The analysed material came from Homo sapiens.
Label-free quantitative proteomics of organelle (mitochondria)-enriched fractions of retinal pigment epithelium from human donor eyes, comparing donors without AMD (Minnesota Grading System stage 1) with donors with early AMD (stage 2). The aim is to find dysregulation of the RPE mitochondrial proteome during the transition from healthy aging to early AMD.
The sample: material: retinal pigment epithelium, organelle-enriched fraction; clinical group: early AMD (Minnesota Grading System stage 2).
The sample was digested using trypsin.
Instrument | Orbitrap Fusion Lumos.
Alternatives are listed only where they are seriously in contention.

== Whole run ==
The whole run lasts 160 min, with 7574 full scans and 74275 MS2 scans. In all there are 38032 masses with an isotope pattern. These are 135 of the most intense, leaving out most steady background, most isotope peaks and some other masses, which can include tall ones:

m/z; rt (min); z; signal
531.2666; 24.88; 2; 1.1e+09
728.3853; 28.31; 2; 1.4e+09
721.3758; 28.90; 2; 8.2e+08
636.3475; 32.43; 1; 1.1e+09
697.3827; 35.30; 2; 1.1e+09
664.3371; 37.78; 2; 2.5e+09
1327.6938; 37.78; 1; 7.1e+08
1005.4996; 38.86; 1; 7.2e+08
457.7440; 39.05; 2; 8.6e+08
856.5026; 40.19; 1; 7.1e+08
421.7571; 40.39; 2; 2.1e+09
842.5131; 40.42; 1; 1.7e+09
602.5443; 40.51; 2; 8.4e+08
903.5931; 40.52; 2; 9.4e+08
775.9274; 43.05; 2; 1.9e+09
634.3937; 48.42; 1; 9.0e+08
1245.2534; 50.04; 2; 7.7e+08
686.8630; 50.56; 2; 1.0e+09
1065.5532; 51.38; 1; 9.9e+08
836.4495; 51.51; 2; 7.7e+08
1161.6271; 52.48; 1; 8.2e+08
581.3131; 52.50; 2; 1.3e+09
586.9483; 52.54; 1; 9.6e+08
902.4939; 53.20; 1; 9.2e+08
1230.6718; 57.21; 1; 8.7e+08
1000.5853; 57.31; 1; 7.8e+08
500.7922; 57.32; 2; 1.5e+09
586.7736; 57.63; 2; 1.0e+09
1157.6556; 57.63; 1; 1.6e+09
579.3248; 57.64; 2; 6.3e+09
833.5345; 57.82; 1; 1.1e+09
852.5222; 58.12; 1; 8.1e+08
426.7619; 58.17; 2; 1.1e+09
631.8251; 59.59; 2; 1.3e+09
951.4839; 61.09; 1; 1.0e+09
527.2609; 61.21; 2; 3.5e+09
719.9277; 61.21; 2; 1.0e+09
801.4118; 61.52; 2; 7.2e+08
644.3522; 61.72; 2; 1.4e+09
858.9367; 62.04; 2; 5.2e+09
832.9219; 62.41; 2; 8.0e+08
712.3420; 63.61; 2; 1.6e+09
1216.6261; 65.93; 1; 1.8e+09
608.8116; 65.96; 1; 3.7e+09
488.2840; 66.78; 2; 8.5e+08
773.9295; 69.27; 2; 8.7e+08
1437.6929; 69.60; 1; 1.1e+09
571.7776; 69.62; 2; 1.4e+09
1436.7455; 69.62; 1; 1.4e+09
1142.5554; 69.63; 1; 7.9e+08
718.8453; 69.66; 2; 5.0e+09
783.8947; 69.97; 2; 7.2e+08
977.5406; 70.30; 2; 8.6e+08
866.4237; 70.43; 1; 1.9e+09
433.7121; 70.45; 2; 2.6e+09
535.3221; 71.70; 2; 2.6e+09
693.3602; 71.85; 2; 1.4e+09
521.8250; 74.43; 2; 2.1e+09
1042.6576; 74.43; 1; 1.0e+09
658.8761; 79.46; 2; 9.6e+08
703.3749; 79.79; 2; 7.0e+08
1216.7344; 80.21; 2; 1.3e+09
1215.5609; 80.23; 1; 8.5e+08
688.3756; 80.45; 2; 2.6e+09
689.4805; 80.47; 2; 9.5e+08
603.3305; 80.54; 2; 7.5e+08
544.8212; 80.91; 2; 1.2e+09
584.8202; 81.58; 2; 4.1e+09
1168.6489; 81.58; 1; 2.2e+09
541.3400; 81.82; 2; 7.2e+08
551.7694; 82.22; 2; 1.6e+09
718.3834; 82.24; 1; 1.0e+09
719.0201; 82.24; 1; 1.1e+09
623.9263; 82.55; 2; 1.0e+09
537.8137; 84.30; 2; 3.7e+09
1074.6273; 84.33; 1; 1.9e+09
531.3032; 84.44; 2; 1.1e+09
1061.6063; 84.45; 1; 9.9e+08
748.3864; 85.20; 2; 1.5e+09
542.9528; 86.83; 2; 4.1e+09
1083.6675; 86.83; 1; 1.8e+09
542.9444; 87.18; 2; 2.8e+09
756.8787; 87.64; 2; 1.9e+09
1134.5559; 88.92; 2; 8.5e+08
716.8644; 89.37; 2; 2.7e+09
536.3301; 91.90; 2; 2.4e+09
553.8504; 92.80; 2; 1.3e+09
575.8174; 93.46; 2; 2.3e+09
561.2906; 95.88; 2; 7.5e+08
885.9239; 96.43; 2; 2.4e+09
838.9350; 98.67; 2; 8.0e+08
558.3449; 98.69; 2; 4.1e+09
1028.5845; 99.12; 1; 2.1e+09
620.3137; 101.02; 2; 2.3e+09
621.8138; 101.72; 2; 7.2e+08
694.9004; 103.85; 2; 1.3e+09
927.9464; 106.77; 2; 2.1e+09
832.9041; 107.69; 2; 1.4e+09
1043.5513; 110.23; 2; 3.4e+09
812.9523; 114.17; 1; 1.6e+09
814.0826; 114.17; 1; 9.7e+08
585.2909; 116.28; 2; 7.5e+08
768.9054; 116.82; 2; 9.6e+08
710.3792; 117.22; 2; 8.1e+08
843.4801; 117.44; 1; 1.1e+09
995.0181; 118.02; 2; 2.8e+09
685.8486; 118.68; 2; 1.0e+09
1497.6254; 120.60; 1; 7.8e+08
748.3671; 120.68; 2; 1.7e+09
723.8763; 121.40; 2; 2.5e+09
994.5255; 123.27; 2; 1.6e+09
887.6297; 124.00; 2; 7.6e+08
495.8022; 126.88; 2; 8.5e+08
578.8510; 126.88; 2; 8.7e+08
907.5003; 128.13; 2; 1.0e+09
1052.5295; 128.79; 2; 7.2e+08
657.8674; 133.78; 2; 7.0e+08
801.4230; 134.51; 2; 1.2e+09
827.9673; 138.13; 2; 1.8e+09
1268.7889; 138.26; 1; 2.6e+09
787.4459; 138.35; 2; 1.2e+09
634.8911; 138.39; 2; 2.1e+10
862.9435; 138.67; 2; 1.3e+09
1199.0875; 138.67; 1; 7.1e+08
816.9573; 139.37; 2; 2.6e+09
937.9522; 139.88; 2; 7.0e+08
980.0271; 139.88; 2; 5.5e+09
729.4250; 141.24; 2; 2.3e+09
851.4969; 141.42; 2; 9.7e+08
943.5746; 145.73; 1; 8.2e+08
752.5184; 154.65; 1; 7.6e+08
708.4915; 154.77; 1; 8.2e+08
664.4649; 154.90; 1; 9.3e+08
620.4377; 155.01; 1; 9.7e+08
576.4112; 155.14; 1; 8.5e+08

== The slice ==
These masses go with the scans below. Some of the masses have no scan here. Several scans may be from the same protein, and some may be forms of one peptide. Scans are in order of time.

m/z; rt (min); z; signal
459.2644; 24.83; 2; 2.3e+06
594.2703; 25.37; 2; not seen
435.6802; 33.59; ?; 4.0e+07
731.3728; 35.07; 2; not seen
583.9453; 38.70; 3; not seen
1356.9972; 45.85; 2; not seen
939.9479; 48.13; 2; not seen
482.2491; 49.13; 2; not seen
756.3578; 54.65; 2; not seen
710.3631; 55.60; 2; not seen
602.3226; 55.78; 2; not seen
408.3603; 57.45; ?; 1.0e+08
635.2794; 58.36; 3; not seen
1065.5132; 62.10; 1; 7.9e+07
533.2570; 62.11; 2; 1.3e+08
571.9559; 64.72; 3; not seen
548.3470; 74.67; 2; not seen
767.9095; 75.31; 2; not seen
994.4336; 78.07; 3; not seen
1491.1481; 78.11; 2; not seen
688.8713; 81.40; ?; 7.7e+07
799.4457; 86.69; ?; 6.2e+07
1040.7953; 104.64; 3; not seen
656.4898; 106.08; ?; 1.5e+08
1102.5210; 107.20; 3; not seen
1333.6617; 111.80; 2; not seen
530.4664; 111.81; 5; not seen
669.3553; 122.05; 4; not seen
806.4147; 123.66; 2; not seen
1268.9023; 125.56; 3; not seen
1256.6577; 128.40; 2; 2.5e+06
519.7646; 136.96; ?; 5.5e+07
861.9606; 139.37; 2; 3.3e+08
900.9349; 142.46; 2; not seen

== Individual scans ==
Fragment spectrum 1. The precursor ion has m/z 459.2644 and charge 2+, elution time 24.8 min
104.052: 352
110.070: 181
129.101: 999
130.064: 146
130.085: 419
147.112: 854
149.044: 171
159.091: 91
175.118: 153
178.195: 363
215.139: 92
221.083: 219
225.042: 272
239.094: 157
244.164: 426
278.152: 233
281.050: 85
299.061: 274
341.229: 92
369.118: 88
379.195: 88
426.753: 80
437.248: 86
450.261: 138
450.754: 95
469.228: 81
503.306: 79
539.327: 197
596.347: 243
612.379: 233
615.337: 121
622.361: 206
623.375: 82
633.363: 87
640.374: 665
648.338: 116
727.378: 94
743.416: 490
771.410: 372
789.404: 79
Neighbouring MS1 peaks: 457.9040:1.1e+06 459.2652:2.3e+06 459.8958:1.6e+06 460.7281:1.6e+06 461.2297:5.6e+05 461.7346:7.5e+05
Peak annotations:
- Imm-M, 104.052
- y1-H2O+, 129.101
- y1-NH3+, 130.085
- y1+, 147.112
- y2+, 278.152
- b3+, 341.229
- y3+, 379.195
- parent-H2O++, 450.261
- parent-NH3++, 450.754
- b5+, 539.327
- a6+, 612.379
- b6-H2O+, 622.361
- b6+, 640.374
- y6+, 648.338
- a7+, 743.416
- b7+, 771.410
Candidate sequences: {"IRAPTTMK": "secure"}
Source protein: Signal recognition particle receptor subunit alpha (SRPRA, P08240)

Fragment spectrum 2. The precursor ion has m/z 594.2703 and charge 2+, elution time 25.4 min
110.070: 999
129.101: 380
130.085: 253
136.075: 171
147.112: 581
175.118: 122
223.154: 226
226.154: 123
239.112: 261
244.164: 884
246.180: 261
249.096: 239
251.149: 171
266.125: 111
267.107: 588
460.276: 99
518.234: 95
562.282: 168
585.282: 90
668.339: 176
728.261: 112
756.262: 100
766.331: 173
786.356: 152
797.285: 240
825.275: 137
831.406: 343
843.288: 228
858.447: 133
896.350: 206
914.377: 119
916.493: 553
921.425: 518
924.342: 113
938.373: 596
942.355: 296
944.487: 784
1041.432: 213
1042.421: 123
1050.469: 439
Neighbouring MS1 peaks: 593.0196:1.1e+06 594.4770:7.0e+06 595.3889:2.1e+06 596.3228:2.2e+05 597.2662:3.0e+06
Peak annotations:
- Imm-H, 110.070
- y1-H2O+, 129.101
- y1-NH3+, 130.085
- y1+, 147.112
- a2+, 239.112
- y2+, 246.180
- b2-H2O+, 249.096
- b2+, 267.107
- y4+, 460.276
- b6+, 728.261
- b7-H2O+, 825.275
- b7+, 843.288
- y8+, 921.425
- b8-H2O+, 924.342
- b8+, 942.355
- b9+, 1041.432
- y9+, 1050.469
Candidate sequences: {"HESQMDS(fo)VVK": "probable"}
Source protein: Receptor expression-enhancing protein 5 (REEP5, Q00765)

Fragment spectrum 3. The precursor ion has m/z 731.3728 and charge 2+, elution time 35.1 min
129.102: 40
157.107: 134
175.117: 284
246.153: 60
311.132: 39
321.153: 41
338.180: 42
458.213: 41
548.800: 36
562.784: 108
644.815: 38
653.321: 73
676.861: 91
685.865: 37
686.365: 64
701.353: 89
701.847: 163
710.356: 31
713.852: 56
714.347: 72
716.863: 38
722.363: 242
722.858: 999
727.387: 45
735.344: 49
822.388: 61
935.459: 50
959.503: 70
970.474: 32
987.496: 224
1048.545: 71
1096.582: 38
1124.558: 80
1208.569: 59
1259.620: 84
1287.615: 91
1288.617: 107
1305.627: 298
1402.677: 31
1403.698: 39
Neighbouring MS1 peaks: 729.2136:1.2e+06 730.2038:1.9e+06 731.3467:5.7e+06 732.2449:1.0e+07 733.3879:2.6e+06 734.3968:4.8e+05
Peak annotations:
- y1-H2O+, 157.107
- y1+, 175.117
- y2-NH3+, 321.153
- y2+, 338.180
- y3-NH3+, 458.213
- b9++, 562.784
- y10-NH3++, 644.815
- y10++, 653.321
- b6-NH3+, 710.356
- parent-H2O++, 722.363
- parent-NH3++, 722.858
- b6+, 727.387
- y5+, 735.344
- y6+, 822.388
- y7+, 935.459
- a8+, 959.503
- b8-NH3+, 970.474
- b8+, 987.496
- y8+, 1048.545
- b9+, 1124.558
- y9+, 1208.569
- a10+, 1259.620
- b10+, 1287.615
- y10-NH3+, 1288.617
- y10+, 1305.627
Candidate sequences: {"RPC(cam)LISPYHYR": "secure"}
Source protein: Lipase maturation factor 1 (LMF1, Q96S06)

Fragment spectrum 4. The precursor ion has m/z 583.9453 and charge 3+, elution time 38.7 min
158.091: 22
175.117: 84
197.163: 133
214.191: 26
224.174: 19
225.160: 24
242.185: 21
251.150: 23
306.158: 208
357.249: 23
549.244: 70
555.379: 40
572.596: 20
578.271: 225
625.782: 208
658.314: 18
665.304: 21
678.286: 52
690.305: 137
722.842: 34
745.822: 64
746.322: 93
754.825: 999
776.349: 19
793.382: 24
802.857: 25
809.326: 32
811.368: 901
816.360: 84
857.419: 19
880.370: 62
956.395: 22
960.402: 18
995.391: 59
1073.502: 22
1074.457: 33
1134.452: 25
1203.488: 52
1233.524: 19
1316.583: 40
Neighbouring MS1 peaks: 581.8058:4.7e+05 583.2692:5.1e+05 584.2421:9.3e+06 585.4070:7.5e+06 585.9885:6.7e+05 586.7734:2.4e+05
Peak annotations:
- y1-NH3+, 158.091
- y1+, 175.117
- a2+, 214.191
- b2-H2O+, 224.174
- b2-NH3+, 225.160
- b2+, 242.185
- y2+, 306.158
- y4+, 549.244
- parent-NH3+++, 578.271
- y10++, 625.782
- b11++, 658.314
- y5+, 678.286
- y11++, 690.305
- b12++, 722.842
- y12-H2O++, 745.822
- y12-H2O++ 13C, 746.322
- y12++, 754.825
- y13-NH3++, 802.857
- y6+, 809.326
- y13++, 811.368
- y7+, 880.370
- y8+, 995.391
- y10-NH3+, 1233.524
Candidate sequences: {"KIEEVRDAMENEMR": "secure"}
Source protein: MICOS complex subunit MIC60 (IMMT, Q16891)

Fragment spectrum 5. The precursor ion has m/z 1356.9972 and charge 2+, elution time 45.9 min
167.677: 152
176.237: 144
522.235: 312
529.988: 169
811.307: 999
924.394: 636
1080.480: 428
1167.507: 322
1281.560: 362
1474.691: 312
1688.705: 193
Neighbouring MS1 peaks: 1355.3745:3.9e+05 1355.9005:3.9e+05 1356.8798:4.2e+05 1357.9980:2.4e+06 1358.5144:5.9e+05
Peak annotations:
- y4+, 522.235
- y6+, 811.307
- y7+, 924.394
- y9+, 1080.480
- y10+, 1167.507
- y11+, 1281.560
- y14+, 1688.705
Candidate sequences: {"GVC(cam)DC(cam)C(cam)DGTDEYNSGVIC(cam)ENTC(cam)K": "probable"}
Source protein: Glucosidase 2 subunit beta (PRKCSH, P14314)

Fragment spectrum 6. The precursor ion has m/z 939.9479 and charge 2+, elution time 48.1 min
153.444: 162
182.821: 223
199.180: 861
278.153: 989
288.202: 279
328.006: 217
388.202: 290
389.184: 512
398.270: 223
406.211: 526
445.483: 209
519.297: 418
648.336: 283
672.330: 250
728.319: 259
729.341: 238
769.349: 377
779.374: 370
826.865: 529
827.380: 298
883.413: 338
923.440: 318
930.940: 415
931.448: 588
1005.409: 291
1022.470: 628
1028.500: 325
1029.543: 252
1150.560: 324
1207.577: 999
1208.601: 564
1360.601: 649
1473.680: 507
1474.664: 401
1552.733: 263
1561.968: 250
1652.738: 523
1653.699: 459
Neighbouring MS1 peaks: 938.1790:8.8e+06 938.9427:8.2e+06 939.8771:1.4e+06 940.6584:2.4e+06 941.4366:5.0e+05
Peak annotations:
- a2+, 199.180
- y2+, 278.153
- y3-H2O+, 388.202
- y3-NH3+, 389.184
- y3+, 406.211
- y4+, 519.297
- y5+, 648.336
- b6+, 672.330
- b7+, 729.341
- y13++, 769.349
- y6+, 779.374
- y14++, 826.865
- y15++, 883.413
- parent-H2O++, 930.940
- parent-NH3++, 931.448
- y8+, 1022.470
- y9+, 1150.560
- y10+, 1207.577
- b12+, 1360.601
- b13+, 1473.680
- y14+, 1652.738
Candidate sequences: {"ILDSNEGKNEMEIQMK": "secure"}
Source protein: Transient receptor potential cation channel subfamily M member 7 (TRPM7, Q96QT4)

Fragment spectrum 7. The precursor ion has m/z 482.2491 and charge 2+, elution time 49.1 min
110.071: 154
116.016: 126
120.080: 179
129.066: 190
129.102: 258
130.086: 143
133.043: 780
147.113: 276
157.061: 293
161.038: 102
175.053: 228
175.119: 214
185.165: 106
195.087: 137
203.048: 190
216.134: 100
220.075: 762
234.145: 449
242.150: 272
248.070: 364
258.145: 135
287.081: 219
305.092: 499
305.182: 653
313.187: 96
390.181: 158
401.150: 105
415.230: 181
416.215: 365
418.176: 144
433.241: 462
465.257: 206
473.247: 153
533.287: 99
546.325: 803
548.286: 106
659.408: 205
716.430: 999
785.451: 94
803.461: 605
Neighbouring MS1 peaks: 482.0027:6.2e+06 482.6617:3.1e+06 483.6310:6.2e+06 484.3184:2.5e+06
Peak annotations:
- y1-H2O+, 129.102
- y1-NH3+, 130.086
- a1+, 133.043
- y1+, 147.113
- y2-H2O+, 216.134
- a2+, 220.075
- y2+, 234.145
- internal LQ, 242.150
- b2+, 248.070
- internal SGL, 258.145
- b3-H2O+, 287.081
- b3+, 305.092
- y3+, 305.182
- internal LQA, 313.187
- a4+, 390.181
- y4-H2O+, 415.230
- y4-NH3+, 416.215
- b4+, 418.176
- y4+, 433.241
- parent-H2O++, 473.247
- y5+, 546.325
- y6+, 659.408
- y7+, 716.430
- y8-H2O+, 785.451
- y8+, 803.461
Candidate sequences: {"C(cam)SGLLQASK": "secure"}
Source protein: Prenylcysteine oxidase 1 (PCYOX1, Q9UHG3)

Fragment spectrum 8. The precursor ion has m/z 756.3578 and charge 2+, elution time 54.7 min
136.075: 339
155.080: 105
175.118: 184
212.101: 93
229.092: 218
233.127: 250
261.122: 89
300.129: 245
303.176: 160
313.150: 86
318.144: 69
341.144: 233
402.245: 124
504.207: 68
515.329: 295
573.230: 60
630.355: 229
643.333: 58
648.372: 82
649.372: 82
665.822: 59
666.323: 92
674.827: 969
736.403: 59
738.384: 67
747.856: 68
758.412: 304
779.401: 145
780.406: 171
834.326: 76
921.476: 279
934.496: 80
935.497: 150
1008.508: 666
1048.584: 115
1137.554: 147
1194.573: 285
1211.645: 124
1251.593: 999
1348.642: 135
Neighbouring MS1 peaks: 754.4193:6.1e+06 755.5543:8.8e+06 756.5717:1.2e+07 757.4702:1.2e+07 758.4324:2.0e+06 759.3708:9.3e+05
Peak annotations:
- Imm-Y, 136.075
- internal PG, 155.080
- y1+, 175.118
- internal PGG, 212.101
- a2+, 233.127
- b2+, 261.122
- y2+, 303.176
- b3+, 318.144
- internal PGGE, 341.144
- y3+, 402.245
- b5+, 504.207
- y4+, 515.329
- b6-H2O+, 573.230
- y5+, 630.355
- y12-H2O++, 665.822
- y12-H2O++ 13C, 666.323
- y12++, 674.827
- y6+, 758.412
- y7+, 921.476
- y8+, 1008.508
- y9+, 1137.554
- y10+, 1194.573
- y11+, 1251.593
- y12+, 1348.642
Candidate sequences: {"YPGGESYQDLVQR": "secure"}
Source protein: 6-phosphofructo-2-kinase/fructose-2,6-bisphosphatase 2 (PFKFB2, O60825)

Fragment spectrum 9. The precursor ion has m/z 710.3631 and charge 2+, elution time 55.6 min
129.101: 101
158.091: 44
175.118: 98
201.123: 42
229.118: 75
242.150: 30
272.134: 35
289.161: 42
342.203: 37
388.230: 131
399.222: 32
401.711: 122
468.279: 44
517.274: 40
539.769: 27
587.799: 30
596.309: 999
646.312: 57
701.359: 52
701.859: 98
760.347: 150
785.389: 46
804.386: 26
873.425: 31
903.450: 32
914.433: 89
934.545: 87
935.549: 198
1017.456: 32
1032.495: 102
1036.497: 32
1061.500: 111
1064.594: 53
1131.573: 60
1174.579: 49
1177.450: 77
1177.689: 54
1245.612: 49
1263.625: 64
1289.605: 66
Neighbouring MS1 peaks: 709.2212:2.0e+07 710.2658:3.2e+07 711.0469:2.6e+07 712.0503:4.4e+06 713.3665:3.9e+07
Peak annotations:
- y1-NH3+, 158.091
- y1+, 175.118
- a2+, 201.123
- b2+, 229.118
- y3-NH3+, 272.134
- y3+, 289.161
- b3+, 342.203
- y4+, 388.230
- y7++, 401.711
- y5+, 517.274
- y9++, 539.769
- y10-NH3++, 587.799
- y10++, 596.309
- y6+, 646.312
- parent-H2O++, 701.359
- parent-NH3++, 701.859
- y7-NH3+, 785.389
- b7+, 903.450
- y8-NH3+, 914.433
- b8+, 1032.495
- y9-NH3+, 1061.500
- b9+, 1131.573
- y10-NH3+, 1174.579
- b11+, 1245.612
- y11-NH3+, 1289.605
Candidate sequences: {"IDLFEREEVGGR": "secure"}
Source protein: Prenylcysteine oxidase 1 (PCYOX1, Q9UHG3)

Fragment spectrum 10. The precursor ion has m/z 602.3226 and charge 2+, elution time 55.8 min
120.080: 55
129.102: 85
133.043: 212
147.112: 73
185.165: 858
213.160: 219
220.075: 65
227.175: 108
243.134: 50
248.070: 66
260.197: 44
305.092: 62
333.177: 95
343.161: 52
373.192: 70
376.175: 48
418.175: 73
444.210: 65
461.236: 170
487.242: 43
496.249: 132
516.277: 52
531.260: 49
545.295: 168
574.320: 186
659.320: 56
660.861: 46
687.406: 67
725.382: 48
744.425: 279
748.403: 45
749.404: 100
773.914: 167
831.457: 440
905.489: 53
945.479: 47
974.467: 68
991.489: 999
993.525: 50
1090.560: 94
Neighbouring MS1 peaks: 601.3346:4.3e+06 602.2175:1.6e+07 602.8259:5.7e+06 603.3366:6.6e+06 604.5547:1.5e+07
Peak annotations:
- y1-H2O+, 129.102
- Imm-C(cam), 133.043
- y1+, 147.112
- a2+, 185.165
- b2+, 213.160
- internal C(cam)S-CO, 220.075
- internal LL, 227.175
- internal C(cam)S, 248.070
- internal C(cam)SG, 305.092
- y3+, 333.177
- b3+, 373.192
- internal C(cam)SGL, 418.175
- y4-NH3+, 444.210
- y4+, 461.236
- y9-H2O++, 487.242
- y9++, 496.249
- y5+, 574.320
- y6+, 687.406
- y7+, 744.425
- y8+, 831.457
- y9-NH3+, 974.467
- y9+, 991.489
- y10+, 1090.560
Candidate sequences: {"LVC(cam)SGLLQAS(fo)K": "probable"}
Source protein: Prenylcysteine oxidase 1 (PCYOX1, Q9UHG3)

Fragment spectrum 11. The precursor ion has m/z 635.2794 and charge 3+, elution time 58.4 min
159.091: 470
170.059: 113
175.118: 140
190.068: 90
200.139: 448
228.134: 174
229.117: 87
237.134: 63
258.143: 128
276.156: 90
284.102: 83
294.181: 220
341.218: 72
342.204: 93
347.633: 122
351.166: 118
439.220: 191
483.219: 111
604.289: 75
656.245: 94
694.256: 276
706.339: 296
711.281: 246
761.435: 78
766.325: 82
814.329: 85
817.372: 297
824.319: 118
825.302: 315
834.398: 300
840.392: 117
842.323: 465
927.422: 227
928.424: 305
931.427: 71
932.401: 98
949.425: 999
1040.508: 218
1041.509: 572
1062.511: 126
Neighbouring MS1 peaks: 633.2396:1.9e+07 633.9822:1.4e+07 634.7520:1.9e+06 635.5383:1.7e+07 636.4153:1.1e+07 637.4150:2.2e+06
Peak annotations: -
Candidate sequences: no confident match

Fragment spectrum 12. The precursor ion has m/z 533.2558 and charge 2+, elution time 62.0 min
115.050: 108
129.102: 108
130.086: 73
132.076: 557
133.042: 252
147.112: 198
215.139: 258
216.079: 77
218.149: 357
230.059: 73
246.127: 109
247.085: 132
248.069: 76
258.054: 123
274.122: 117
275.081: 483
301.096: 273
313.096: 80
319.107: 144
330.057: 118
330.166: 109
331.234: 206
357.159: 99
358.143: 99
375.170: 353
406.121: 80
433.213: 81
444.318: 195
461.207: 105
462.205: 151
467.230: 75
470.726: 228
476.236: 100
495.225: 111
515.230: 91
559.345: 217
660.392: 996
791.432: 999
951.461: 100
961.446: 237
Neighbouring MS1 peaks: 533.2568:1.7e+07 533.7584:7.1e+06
Peak annotations:
- y1-H2O+, 129.102
- y1-NH3+, 130.086
- Imm-C(cam), 133.042
- y1+, 147.112
- y2+, 218.149
- a2+, 247.085
- b2-NH3+, 258.054
- b2+, 275.081
- internal TDL, 330.166
- y3+, 331.234
- b3+, 406.121
- y4+, 444.318
- internal MTDL, 461.207
- y8-H2O++, 467.230
- y8++, 476.236
- y5+, 559.345
- y6+, 660.392
- y7+, 791.432
- y8+, 951.461
Candidate sequences: {"NC(cam)MTDLLAK": "secure"}
Source protein: Receptor expression-enhancing protein 5 (REEP5, Q00765)

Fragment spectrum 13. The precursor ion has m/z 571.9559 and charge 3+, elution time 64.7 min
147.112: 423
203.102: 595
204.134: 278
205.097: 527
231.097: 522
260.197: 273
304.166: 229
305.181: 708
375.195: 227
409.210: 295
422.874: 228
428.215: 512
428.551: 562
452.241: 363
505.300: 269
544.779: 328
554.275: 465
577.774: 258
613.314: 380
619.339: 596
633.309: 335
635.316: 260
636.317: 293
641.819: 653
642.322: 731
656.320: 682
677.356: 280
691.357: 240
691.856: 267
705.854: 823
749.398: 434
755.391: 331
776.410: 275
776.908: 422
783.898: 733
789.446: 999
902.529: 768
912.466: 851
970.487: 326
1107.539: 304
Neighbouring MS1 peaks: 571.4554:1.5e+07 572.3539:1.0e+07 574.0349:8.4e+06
Peak annotations:
- y1+, 147.112
- b2+, 205.097
- y2+, 260.197
- b3+, 304.166
- b8-H2O++, 428.215
- y9++, 554.275
- y11++, 656.320
- y12++, 705.854
- y13++, 755.391
- y14++, 783.898
- y8+, 970.487
- y9+, 1107.539
Candidate sequences: {"FGVVGFHES(fo)LSHELK": "uncertain", "FGVVGFHESLS(fo)HELK": "uncertain"}
Localization is not certain.
Source protein: Retinol dehydrogenase 10 (RDH10, Q8IZV5)

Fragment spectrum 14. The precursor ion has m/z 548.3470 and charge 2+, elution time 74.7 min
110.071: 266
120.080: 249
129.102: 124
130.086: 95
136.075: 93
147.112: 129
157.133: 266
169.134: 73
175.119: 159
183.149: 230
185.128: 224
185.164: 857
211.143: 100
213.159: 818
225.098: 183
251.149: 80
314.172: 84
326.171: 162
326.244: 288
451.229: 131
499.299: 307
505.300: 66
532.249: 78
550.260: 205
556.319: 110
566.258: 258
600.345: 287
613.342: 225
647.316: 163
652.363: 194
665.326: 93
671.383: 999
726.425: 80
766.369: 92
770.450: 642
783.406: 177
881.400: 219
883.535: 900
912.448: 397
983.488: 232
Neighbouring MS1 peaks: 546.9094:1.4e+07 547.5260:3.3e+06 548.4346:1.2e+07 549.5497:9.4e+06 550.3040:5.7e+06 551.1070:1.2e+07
Peak annotations:
- y1+, 175.119
- internal PL-CO, 183.149
- a2+, 185.164
- internal PL, 211.143
- b2+, 213.159
- b3+, 326.244
- y4+, 499.299
- y5+, 600.345
- y6+, 671.383
- y7+, 770.450
- y8+, 883.535
Candidate sequences: {"IVLVATPLNR": "secure"}
Source protein: Prenylcysteine oxidase 1 (PCYOX1, Q9UHG3)

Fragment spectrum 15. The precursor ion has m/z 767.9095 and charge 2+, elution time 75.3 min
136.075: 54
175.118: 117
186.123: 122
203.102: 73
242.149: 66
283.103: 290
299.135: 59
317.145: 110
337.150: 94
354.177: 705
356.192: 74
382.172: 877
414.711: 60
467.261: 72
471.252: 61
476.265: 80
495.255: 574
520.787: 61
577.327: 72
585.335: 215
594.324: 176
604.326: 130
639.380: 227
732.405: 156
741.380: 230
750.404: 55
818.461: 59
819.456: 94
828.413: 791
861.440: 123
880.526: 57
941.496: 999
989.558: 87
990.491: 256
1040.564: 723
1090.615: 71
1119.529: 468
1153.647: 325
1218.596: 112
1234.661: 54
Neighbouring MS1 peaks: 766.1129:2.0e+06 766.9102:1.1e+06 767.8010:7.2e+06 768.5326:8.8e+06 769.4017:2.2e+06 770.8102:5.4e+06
Peak annotations:
- y1+, 175.118
- b3+, 283.103
- a4+, 354.177
- b4+, 382.172
- y7++, 414.711
- a5+, 467.261
- y8++, 471.252
- y4+, 476.265
- b5+, 495.255
- y9++, 520.787
- y10++, 577.327
- b6+, 594.324
- y5+, 604.326
- y6+, 741.380
- y7+, 828.413
- y8+, 941.496
- y9+, 1040.564
- y10+, 1153.647
Candidate sequences: {"(pyro)-QGNVLVISHQAVMR": "secure"}
Source protein: 6-phosphofructo-2-kinase/fructose-2,6-bisphosphatase 2 (PFKFB2, O60825)

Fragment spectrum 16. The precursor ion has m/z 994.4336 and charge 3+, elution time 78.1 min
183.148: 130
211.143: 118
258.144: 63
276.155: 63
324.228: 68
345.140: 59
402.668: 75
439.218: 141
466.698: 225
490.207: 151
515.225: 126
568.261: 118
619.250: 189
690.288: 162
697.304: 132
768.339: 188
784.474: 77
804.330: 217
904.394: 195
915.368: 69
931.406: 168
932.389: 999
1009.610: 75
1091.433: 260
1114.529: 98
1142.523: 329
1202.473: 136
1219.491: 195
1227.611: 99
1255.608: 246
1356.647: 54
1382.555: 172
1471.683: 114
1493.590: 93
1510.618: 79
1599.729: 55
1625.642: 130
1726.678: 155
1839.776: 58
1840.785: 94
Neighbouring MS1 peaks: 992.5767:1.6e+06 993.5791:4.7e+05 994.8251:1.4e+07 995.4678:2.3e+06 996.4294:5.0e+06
Peak annotations:
- internal PL-CO, 183.148
- internal PL, 211.143
- y2-H2O+, 258.144
- y2+, 276.155
- internal PLL, 324.228
- internal TDQ, 345.140
- b7++, 402.668
- y3+, 439.218
- b8++, 466.698
- b4+, 490.207
- b9++, 515.225
- y4+, 568.261
- b5+, 619.250
- b6+, 690.288
- y5+, 697.304
- y6+, 768.339
- b7+, 804.330
- a8+, 904.394
- b8-NH3+, 915.368
- y7+, 931.406
- b8+, 932.389
- y8+, 1091.433
- a10+, 1114.529
- b10+, 1142.523
- y9-NH3+, 1202.473
- y9+, 1219.491
- a11+, 1227.611
- b11+, 1255.608
- b12+, 1356.647
- y10+, 1382.555
- b13+, 1471.683
- y11-NH3+, 1493.590
- y11+, 1510.618
- b14+, 1599.729
- y12+, 1625.642
- y13+, 1726.678
- y14+, 1839.776
- y14+ 13C, 1840.785
Candidate sequences: {"RSMDEANQPLLTDQYQC(cam)YAEEYEK": "secure"}
Source protein: 5,6-dihydroxyindole-2-carboxylic acid oxidase (TYRP1, P17643)

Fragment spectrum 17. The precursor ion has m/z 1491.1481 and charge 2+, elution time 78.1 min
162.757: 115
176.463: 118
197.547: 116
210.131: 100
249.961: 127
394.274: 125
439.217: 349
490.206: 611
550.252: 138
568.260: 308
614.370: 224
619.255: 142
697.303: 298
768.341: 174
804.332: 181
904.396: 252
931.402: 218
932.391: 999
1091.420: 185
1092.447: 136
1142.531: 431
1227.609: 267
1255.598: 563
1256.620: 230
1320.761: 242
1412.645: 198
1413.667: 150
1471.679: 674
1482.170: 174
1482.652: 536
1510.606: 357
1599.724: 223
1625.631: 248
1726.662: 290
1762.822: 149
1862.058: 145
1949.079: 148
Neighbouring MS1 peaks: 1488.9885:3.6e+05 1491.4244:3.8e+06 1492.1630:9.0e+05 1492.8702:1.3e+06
Same neutral mass as scan 16, at another charge and at about the same time. The peaks in common include that scan's y4+, y5+, y6+, y7+, y8+, y11+, y12+ and y13+.
Peak annotations:
- y3+, 439.217
- b4+, 490.206
- y4-H2O+, 550.252
- y4+, 568.260
- b5+, 619.255
- y5+, 697.303
- y6+, 768.341
- b7+, 804.332
- a8+, 904.396
- y7+, 931.402
- b8+, 932.391
- y8+, 1091.420
- b10+, 1142.531
- a11+, 1227.609
- b11+, 1255.598
- b13+, 1471.679
- parent-H2O++, 1482.170
- parent-NH3++, 1482.652
- y11+, 1510.606
- b14+, 1599.724
- y12+, 1625.631
- y13+, 1726.662
- b15+, 1762.822
Candidate sequences: {"RSMDEANQPLLTDQYQC(cam)YAEEYEK": "secure"}
Source protein: 5,6-dihydroxyindole-2-carboxylic acid oxidase (TYRP1, P17643)

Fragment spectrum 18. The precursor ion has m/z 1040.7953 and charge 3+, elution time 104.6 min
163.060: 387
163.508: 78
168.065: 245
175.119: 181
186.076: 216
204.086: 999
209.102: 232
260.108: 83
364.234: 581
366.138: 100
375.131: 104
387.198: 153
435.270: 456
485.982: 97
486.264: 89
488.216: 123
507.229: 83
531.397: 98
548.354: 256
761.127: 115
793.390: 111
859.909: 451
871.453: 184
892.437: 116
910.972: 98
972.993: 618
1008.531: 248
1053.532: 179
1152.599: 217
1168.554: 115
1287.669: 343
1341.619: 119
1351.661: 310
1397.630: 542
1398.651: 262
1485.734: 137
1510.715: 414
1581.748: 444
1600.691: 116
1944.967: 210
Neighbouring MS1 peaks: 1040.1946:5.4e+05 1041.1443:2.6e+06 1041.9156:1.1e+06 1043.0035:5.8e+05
Peak annotations:
- HexNAc-2H2O oxonium, 168.065
- y1+, 175.119
- HexNAc-H2O oxonium, 186.076
- HexNAc oxonium, 204.086
- internal HA, 209.102
- b3+, 364.234
- HexHexNAc oxonium, 366.138
- b4+, 435.270
- b5+, 548.354
- Y0++, 871.453
- Y1++, 972.993
- b11+, 1152.599
- Y1+, 1944.967
Candidate sequences: {"LLHALGGDDFLGMLN(HexNAc2Hex6)R": "probable"}
Source protein: Prenylcysteine oxidase 1 (PCYOX1, Q9UHG3)

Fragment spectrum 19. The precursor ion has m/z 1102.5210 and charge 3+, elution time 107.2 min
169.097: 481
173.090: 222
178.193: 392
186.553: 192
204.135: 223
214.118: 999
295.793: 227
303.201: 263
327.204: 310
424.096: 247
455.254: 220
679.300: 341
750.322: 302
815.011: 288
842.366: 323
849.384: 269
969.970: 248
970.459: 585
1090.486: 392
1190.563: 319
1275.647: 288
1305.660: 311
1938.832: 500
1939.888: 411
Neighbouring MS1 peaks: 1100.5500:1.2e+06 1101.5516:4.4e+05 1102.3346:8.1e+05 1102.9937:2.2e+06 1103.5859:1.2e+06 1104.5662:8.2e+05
Peak annotations:
- y2+, 204.135
- b3+, 214.118
- y3+, 303.201
- b4+, 327.204
- b5+, 455.254
- y6+, 679.300
- y7+, 842.366
- y9+, 1090.486
Candidate sequences: {"AAALQAGNGEEEILPHC(cam)NLQVFTYTC(cam)DVGK": "probable"}
Source protein: Retinol dehydrogenase 10 (RDH10, Q8IZV5)

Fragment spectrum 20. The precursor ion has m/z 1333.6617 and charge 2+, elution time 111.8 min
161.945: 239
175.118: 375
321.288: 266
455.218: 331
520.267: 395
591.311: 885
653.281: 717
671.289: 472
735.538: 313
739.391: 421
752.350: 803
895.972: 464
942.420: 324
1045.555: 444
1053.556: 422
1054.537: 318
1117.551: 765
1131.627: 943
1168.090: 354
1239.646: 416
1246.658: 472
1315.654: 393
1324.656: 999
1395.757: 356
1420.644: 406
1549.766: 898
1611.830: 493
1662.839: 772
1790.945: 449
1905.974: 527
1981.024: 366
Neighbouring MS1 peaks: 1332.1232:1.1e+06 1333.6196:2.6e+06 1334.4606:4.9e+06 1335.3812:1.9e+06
Peak annotations:
- y1+, 175.118
- y4+, 520.267
- y5+, 591.311
- y16++, 895.972
- y19++, 1045.555
- b11+, 1117.551
- y10+, 1131.627
- y23++, 1239.646
- y11+, 1246.658
- parent-H2O++, 1324.656
- b14+, 1420.644
- y14+, 1549.766
- y15+, 1662.839
- y16+, 1790.945
- y17+, 1905.974
Candidate sequences: {"GMSVSDLADKLSTDDLNSLIAHAHR": "probable"}
Source protein: MICOS complex subunit MIC60 (IMMT, Q16891)

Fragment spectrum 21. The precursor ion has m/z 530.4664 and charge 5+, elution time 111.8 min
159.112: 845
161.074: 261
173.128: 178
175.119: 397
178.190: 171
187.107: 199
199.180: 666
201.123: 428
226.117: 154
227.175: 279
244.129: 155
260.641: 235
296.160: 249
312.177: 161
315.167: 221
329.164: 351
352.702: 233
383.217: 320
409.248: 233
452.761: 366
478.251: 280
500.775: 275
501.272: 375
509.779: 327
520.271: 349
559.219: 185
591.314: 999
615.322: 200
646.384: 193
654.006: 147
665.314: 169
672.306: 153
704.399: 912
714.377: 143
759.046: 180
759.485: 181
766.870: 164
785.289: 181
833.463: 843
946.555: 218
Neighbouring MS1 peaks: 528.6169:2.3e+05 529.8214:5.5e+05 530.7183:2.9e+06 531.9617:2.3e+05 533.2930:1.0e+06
Peak annotations:
- internal SV-CO, 159.112
- a2+, 161.074
- internal LS-CO, 173.128
- y1+, 175.119
- internal SV, 187.107
- internal LI-CO, 199.180
- internal LS, 201.123
- internal LI, 227.175
- internal DK, 244.129
- y4++, 260.641
- y5++, 296.160
- y2+, 312.177
- internal ADK, 315.167
- y6++, 352.702
- y3+, 383.217
- y7++, 409.248
- y8++, 452.761
- y9-H2O++, 500.775
- y9-NH3++, 501.272
- y9++, 509.779
- y4+, 520.271
- b6+, 559.219
- y5+, 591.314
- y11-NH3++, 615.322
- b7+, 672.306
- y6+, 704.399
- y14-NH3++, 766.870
Candidate sequences: {"GMSVSD(-h2o)LADKLSTDDLNSLIAHAHR": "outside chance", "GMSVSDLAD(-h2o)KLSTDDLNSLIAHAHR": "outside chance", "GMSVSDLADKLSTD(-h2o)DLNSLIAHAHR": "outside chance", "GMSVSDLADKLSTDD(-h2o)LNSLIAHAHR": "outside chance"}
Localization is not certain.
Source protein: MICOS complex subunit MIC60 (IMMT, Q16891), if the peptide is right

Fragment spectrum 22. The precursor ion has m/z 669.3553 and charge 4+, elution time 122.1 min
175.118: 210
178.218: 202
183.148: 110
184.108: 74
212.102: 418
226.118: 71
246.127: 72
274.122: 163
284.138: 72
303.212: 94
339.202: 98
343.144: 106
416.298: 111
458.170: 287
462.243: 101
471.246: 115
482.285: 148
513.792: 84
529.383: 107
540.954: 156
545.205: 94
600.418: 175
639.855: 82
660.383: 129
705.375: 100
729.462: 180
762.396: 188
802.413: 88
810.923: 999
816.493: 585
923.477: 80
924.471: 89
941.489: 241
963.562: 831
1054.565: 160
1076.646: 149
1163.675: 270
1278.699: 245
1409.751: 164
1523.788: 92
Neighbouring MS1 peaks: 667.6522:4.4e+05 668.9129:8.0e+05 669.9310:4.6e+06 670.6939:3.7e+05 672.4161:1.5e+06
Peak annotations: -
Candidate sequences: no peptide assigned

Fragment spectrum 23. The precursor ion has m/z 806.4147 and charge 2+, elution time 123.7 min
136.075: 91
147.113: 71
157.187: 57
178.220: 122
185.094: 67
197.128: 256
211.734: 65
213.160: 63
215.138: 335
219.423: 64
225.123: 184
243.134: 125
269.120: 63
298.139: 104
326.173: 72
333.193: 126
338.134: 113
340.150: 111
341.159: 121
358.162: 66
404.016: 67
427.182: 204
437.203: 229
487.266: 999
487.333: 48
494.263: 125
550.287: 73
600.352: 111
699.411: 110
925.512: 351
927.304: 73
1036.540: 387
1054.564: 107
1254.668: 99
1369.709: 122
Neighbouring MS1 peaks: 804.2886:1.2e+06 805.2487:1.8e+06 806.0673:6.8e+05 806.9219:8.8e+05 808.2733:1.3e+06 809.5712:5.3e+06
Peak annotations:
- y1+, 147.113
- internal VL, 213.160
- a2+, 215.138
- b2-H2O+, 225.123
- b2+, 243.134
- internal PEV, 326.173
- y2+, 333.193
- b3-H2O+, 340.150
- internal PGW, 341.159
- b3+, 358.162
- b4-H2O+, 427.182
- y4+, 487.266
- y5+, 600.352
- y6+, 699.411
- y8+, 925.512
- y9-H2O+, 1036.540
- y9+, 1054.564
- y11+, 1254.668
- y12+, 1369.709
Candidate sequences: {"ELDSIT(fo)PEVLPGWK": "probable"}
Source protein: MICOS complex subunit MIC60 (IMMT, Q16891)

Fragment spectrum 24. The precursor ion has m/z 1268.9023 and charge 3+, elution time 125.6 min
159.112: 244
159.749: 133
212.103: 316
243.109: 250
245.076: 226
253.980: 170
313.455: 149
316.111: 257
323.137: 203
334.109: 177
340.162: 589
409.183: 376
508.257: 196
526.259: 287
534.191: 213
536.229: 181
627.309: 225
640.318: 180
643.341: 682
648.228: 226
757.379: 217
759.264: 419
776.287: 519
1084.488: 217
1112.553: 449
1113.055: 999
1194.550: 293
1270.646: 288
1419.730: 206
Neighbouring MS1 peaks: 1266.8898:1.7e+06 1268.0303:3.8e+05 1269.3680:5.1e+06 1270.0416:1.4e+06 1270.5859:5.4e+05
Peak annotations:
- internal DEA, 316.111
- b3+, 334.109
- internal NQP, 340.162
- internal PNQSV, 526.259
- b5+, 534.191
- y6+, 643.341
- b6+, 648.228
- y7+, 757.379
- b7-NH3+, 759.264
- b7+, 776.287
Candidate sequences: {"SMDEANQPLLTDQYQC(cam)YAEEYEKLQNPNQSVV": "uncertain"}
Source protein: 5,6-dihydroxyindole-2-carboxylic acid oxidase (TYRP1, P17643), if the peptide is right

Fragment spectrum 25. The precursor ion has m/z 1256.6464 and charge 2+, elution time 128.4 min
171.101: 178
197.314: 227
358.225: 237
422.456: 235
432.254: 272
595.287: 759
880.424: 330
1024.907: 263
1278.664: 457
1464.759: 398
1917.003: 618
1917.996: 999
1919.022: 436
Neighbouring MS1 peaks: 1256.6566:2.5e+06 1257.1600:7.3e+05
Peak annotations:
- y3+, 432.254
- b5+, 595.287
- y7+, 880.424
- y11+, 1278.664
- y13+, 1464.759
- y17+, 1917.003
- y17+ 13C, 1917.996
Candidate sequences: {"FKGFDPNQLSVATLLFEGDREK picked at isotope +1": "uncertain"}
Source protein: Alkyldihydroxyacetonephosphate synthase, peroxisomal (AGPS, O00116), if the peptide is right

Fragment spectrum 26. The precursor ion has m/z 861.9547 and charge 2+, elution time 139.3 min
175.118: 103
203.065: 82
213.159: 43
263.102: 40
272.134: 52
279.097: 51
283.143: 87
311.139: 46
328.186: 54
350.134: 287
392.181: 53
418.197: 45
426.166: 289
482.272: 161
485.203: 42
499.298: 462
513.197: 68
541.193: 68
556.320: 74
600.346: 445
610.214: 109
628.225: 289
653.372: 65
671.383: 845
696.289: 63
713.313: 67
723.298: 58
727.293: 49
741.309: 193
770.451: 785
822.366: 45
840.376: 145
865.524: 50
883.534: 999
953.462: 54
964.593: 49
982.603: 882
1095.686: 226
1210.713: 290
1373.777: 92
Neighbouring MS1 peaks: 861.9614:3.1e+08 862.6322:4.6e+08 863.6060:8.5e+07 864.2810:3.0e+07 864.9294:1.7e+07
Compared with scan 14, the neutral mass is about 627.22 Da heavier. Shared peaks include scan 14's y1+, y4+, y5+, y6+, y7+ and y8+. Moved by the same mass: that scan's b2+ to 840.376 (b7+ here), b3+ to 953.462 (b8+ here).
Peak annotations:
- y1+, 175.118
- b2+, 203.065
- internal IV, 213.159
- internal DF, 263.102
- y2-NH3+, 272.134
- internal YD, 279.097
- internal FY-CO, 283.143
- internal FY, 311.139
- internal DIV, 328.186
- b3+, 350.134
- internal YDI, 392.181
- internal DFY, 426.166
- y4-NH3+, 482.272
- a4+, 485.203
- y4+, 499.298
- b4+, 513.197
- internal DFYD, 541.193
- y5+, 600.346
- b5-H2O+, 610.214
- b5+, 628.225
- y6-H2O+, 653.372
- y6+, 671.383
- a6+, 713.313
- b6-H2O+, 723.298
- b6+, 741.309
- y7+, 770.451
- b7-H2O+, 822.366
- b7+, 840.376
- y8-H2O+, 865.524
- y8+, 883.534
- b8+, 953.462
- y9-H2O+, 964.593
- y9+, 982.603
- y10+, 1095.686
- y11+, 1210.713
- y12+, 1373.777
Candidate sequences: {"SDFYDIVLVATPLNR": "secure"}
Source protein: Prenylcysteine oxidase 1 (PCYOX1, Q9UHG3)

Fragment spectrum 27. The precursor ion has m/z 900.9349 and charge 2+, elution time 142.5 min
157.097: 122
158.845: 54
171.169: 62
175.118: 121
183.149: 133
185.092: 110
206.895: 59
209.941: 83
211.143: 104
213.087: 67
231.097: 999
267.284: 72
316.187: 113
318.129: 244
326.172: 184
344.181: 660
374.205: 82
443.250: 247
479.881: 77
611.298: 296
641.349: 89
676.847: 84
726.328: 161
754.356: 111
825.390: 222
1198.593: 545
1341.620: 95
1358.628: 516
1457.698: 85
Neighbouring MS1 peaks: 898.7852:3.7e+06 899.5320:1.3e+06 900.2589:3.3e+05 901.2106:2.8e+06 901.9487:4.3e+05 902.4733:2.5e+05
Peak annotations:
- y1+, 175.118
- b2-H2O+, 213.087
- b2+, 231.097
- a3+, 316.187
- b3-H2O+, 326.172
- b3+, 344.181
- internal PYL, 374.205
- b4+, 443.250
- y5+, 611.298
- y6+, 726.328
- y7+, 825.390
- y10+, 1198.593
- y11+, 1358.628
- y12+, 1457.698
Candidate sequences: {"(fo)-TTLVC(cam)PYLVDTGMFR": "uncertain", "T(fo)TLVC(cam)PYLVDTGMFR": "outside chance", "TT(fo)LVC(cam)PYLVDTGMFR": "outside chance"}
Localization is not certain.
Source protein: Retinol dehydrogenase 10 (RDH10, Q8IZV5)

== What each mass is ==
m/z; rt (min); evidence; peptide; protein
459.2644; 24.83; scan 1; IRAPTTMK; SRPRA
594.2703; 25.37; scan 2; HESQMDS(fo)VVK; REEP5
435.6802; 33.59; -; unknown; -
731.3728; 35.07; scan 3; RPC(cam)LISPYHYR; LMF1
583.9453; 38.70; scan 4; KIEEVRDAMENEMR; IMMT
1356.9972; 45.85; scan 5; GVC(cam)DC(cam)C(cam)DGTDEYNSGVIC(cam)ENTC(cam)K; PRKCSH
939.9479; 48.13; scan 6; ILDSNEGKNEMEIQMK; TRPM7
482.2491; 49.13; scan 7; C(cam)SGLLQASK; PCYOX1
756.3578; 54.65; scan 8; YPGGESYQDLVQR; PFKFB2
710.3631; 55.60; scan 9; IDLFEREEVGGR; PCYOX1
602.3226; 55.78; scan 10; LVC(cam)SGLLQAS(fo)K; PCYOX1
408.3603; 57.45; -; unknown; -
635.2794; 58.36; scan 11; unknown; -
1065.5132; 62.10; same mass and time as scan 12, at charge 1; NC(cam)MTDLLAK; REEP5
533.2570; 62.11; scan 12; NC(cam)MTDLLAK; REEP5
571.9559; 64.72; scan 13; FGVVGFHES(fo)LSHELK (site uncertain); RDH10
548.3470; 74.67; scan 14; IVLVATPLNR; PCYOX1
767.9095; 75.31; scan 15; (pyro)-QGNVLVISHQAVMR; PFKFB2
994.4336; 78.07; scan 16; RSMDEANQPLLTDQYQC(cam)YAEEYEK; TYRP1
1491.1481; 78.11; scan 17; RSMDEANQPLLTDQYQC(cam)YAEEYEK; TYRP1
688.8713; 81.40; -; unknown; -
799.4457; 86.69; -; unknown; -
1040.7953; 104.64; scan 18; LLHALGGDDFLGMLN(HexNAc2Hex6)R; PCYOX1
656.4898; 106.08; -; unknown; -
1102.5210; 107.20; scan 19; AAALQAGNGEEEILPHC(cam)NLQVFTYTC(cam)DVGK; RDH10
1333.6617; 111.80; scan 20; GMSVSDLADKLSTDDLNSLIAHAHR; IMMT
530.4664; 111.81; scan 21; GMSVSD(-h2o)LADKLSTDDLNSLIAHAHR (only a guess); IMMT, if the peptide is right
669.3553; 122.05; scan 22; unknown; -
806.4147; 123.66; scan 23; ELDSIT(fo)PEVLPGWK; IMMT
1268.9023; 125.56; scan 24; SMDEANQPLLTDQYQC(cam)YAEEYEKLQNPNQSVV (uncertain); TYRP1, if the peptide is right
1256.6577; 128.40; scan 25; FKGFDPNQLSVATLLFEGDREK picked at isotope +1 (uncertain); AGPS, if the peptide is right
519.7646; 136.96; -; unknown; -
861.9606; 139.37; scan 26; SDFYDIVLVATPLNR; PCYOX1
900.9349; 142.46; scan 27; (fo)-TTLVC(cam)PYLVDTGMFR (site uncertain); RDH10

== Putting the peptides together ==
- Scans 2 and 12: 2 peptides of Receptor expression-enhancing protein 5 (REEP5, Q00765). These scans cover residues 17-25 and 148-157 of its 189 residues.
- Scans 4, 20 and 23: 3 peptides of MICOS complex subunit MIC60 (IMMT, Q16891). These scans cover residues 372-410 and 467-480 of its 758 residues. Scan 21 may belong here too.
- Scans 7, 9, 10, 14, 18 and 26: 6 peptides of Prenylcysteine oxidase 1 (PCYOX1, Q9UHG3). These scans cover residues 63-74, 182-197, 256-266 and 305-319 of its 505 residues.
- Scans 8 and 15: 2 peptides of 6-phosphofructo-2-kinase/fructose-2,6-bisphosphatase 2 (PFKFB2, O60825). These scans cover residues 360-372 and 383-396 of its 505 residues.
- Scans 13, 19 and 27: 3 peptides of Retinol dehydrogenase 10 (RDH10, Q8IZV5). These scans cover residues 92-121, 215-229 and 238-252 of its 341 residues.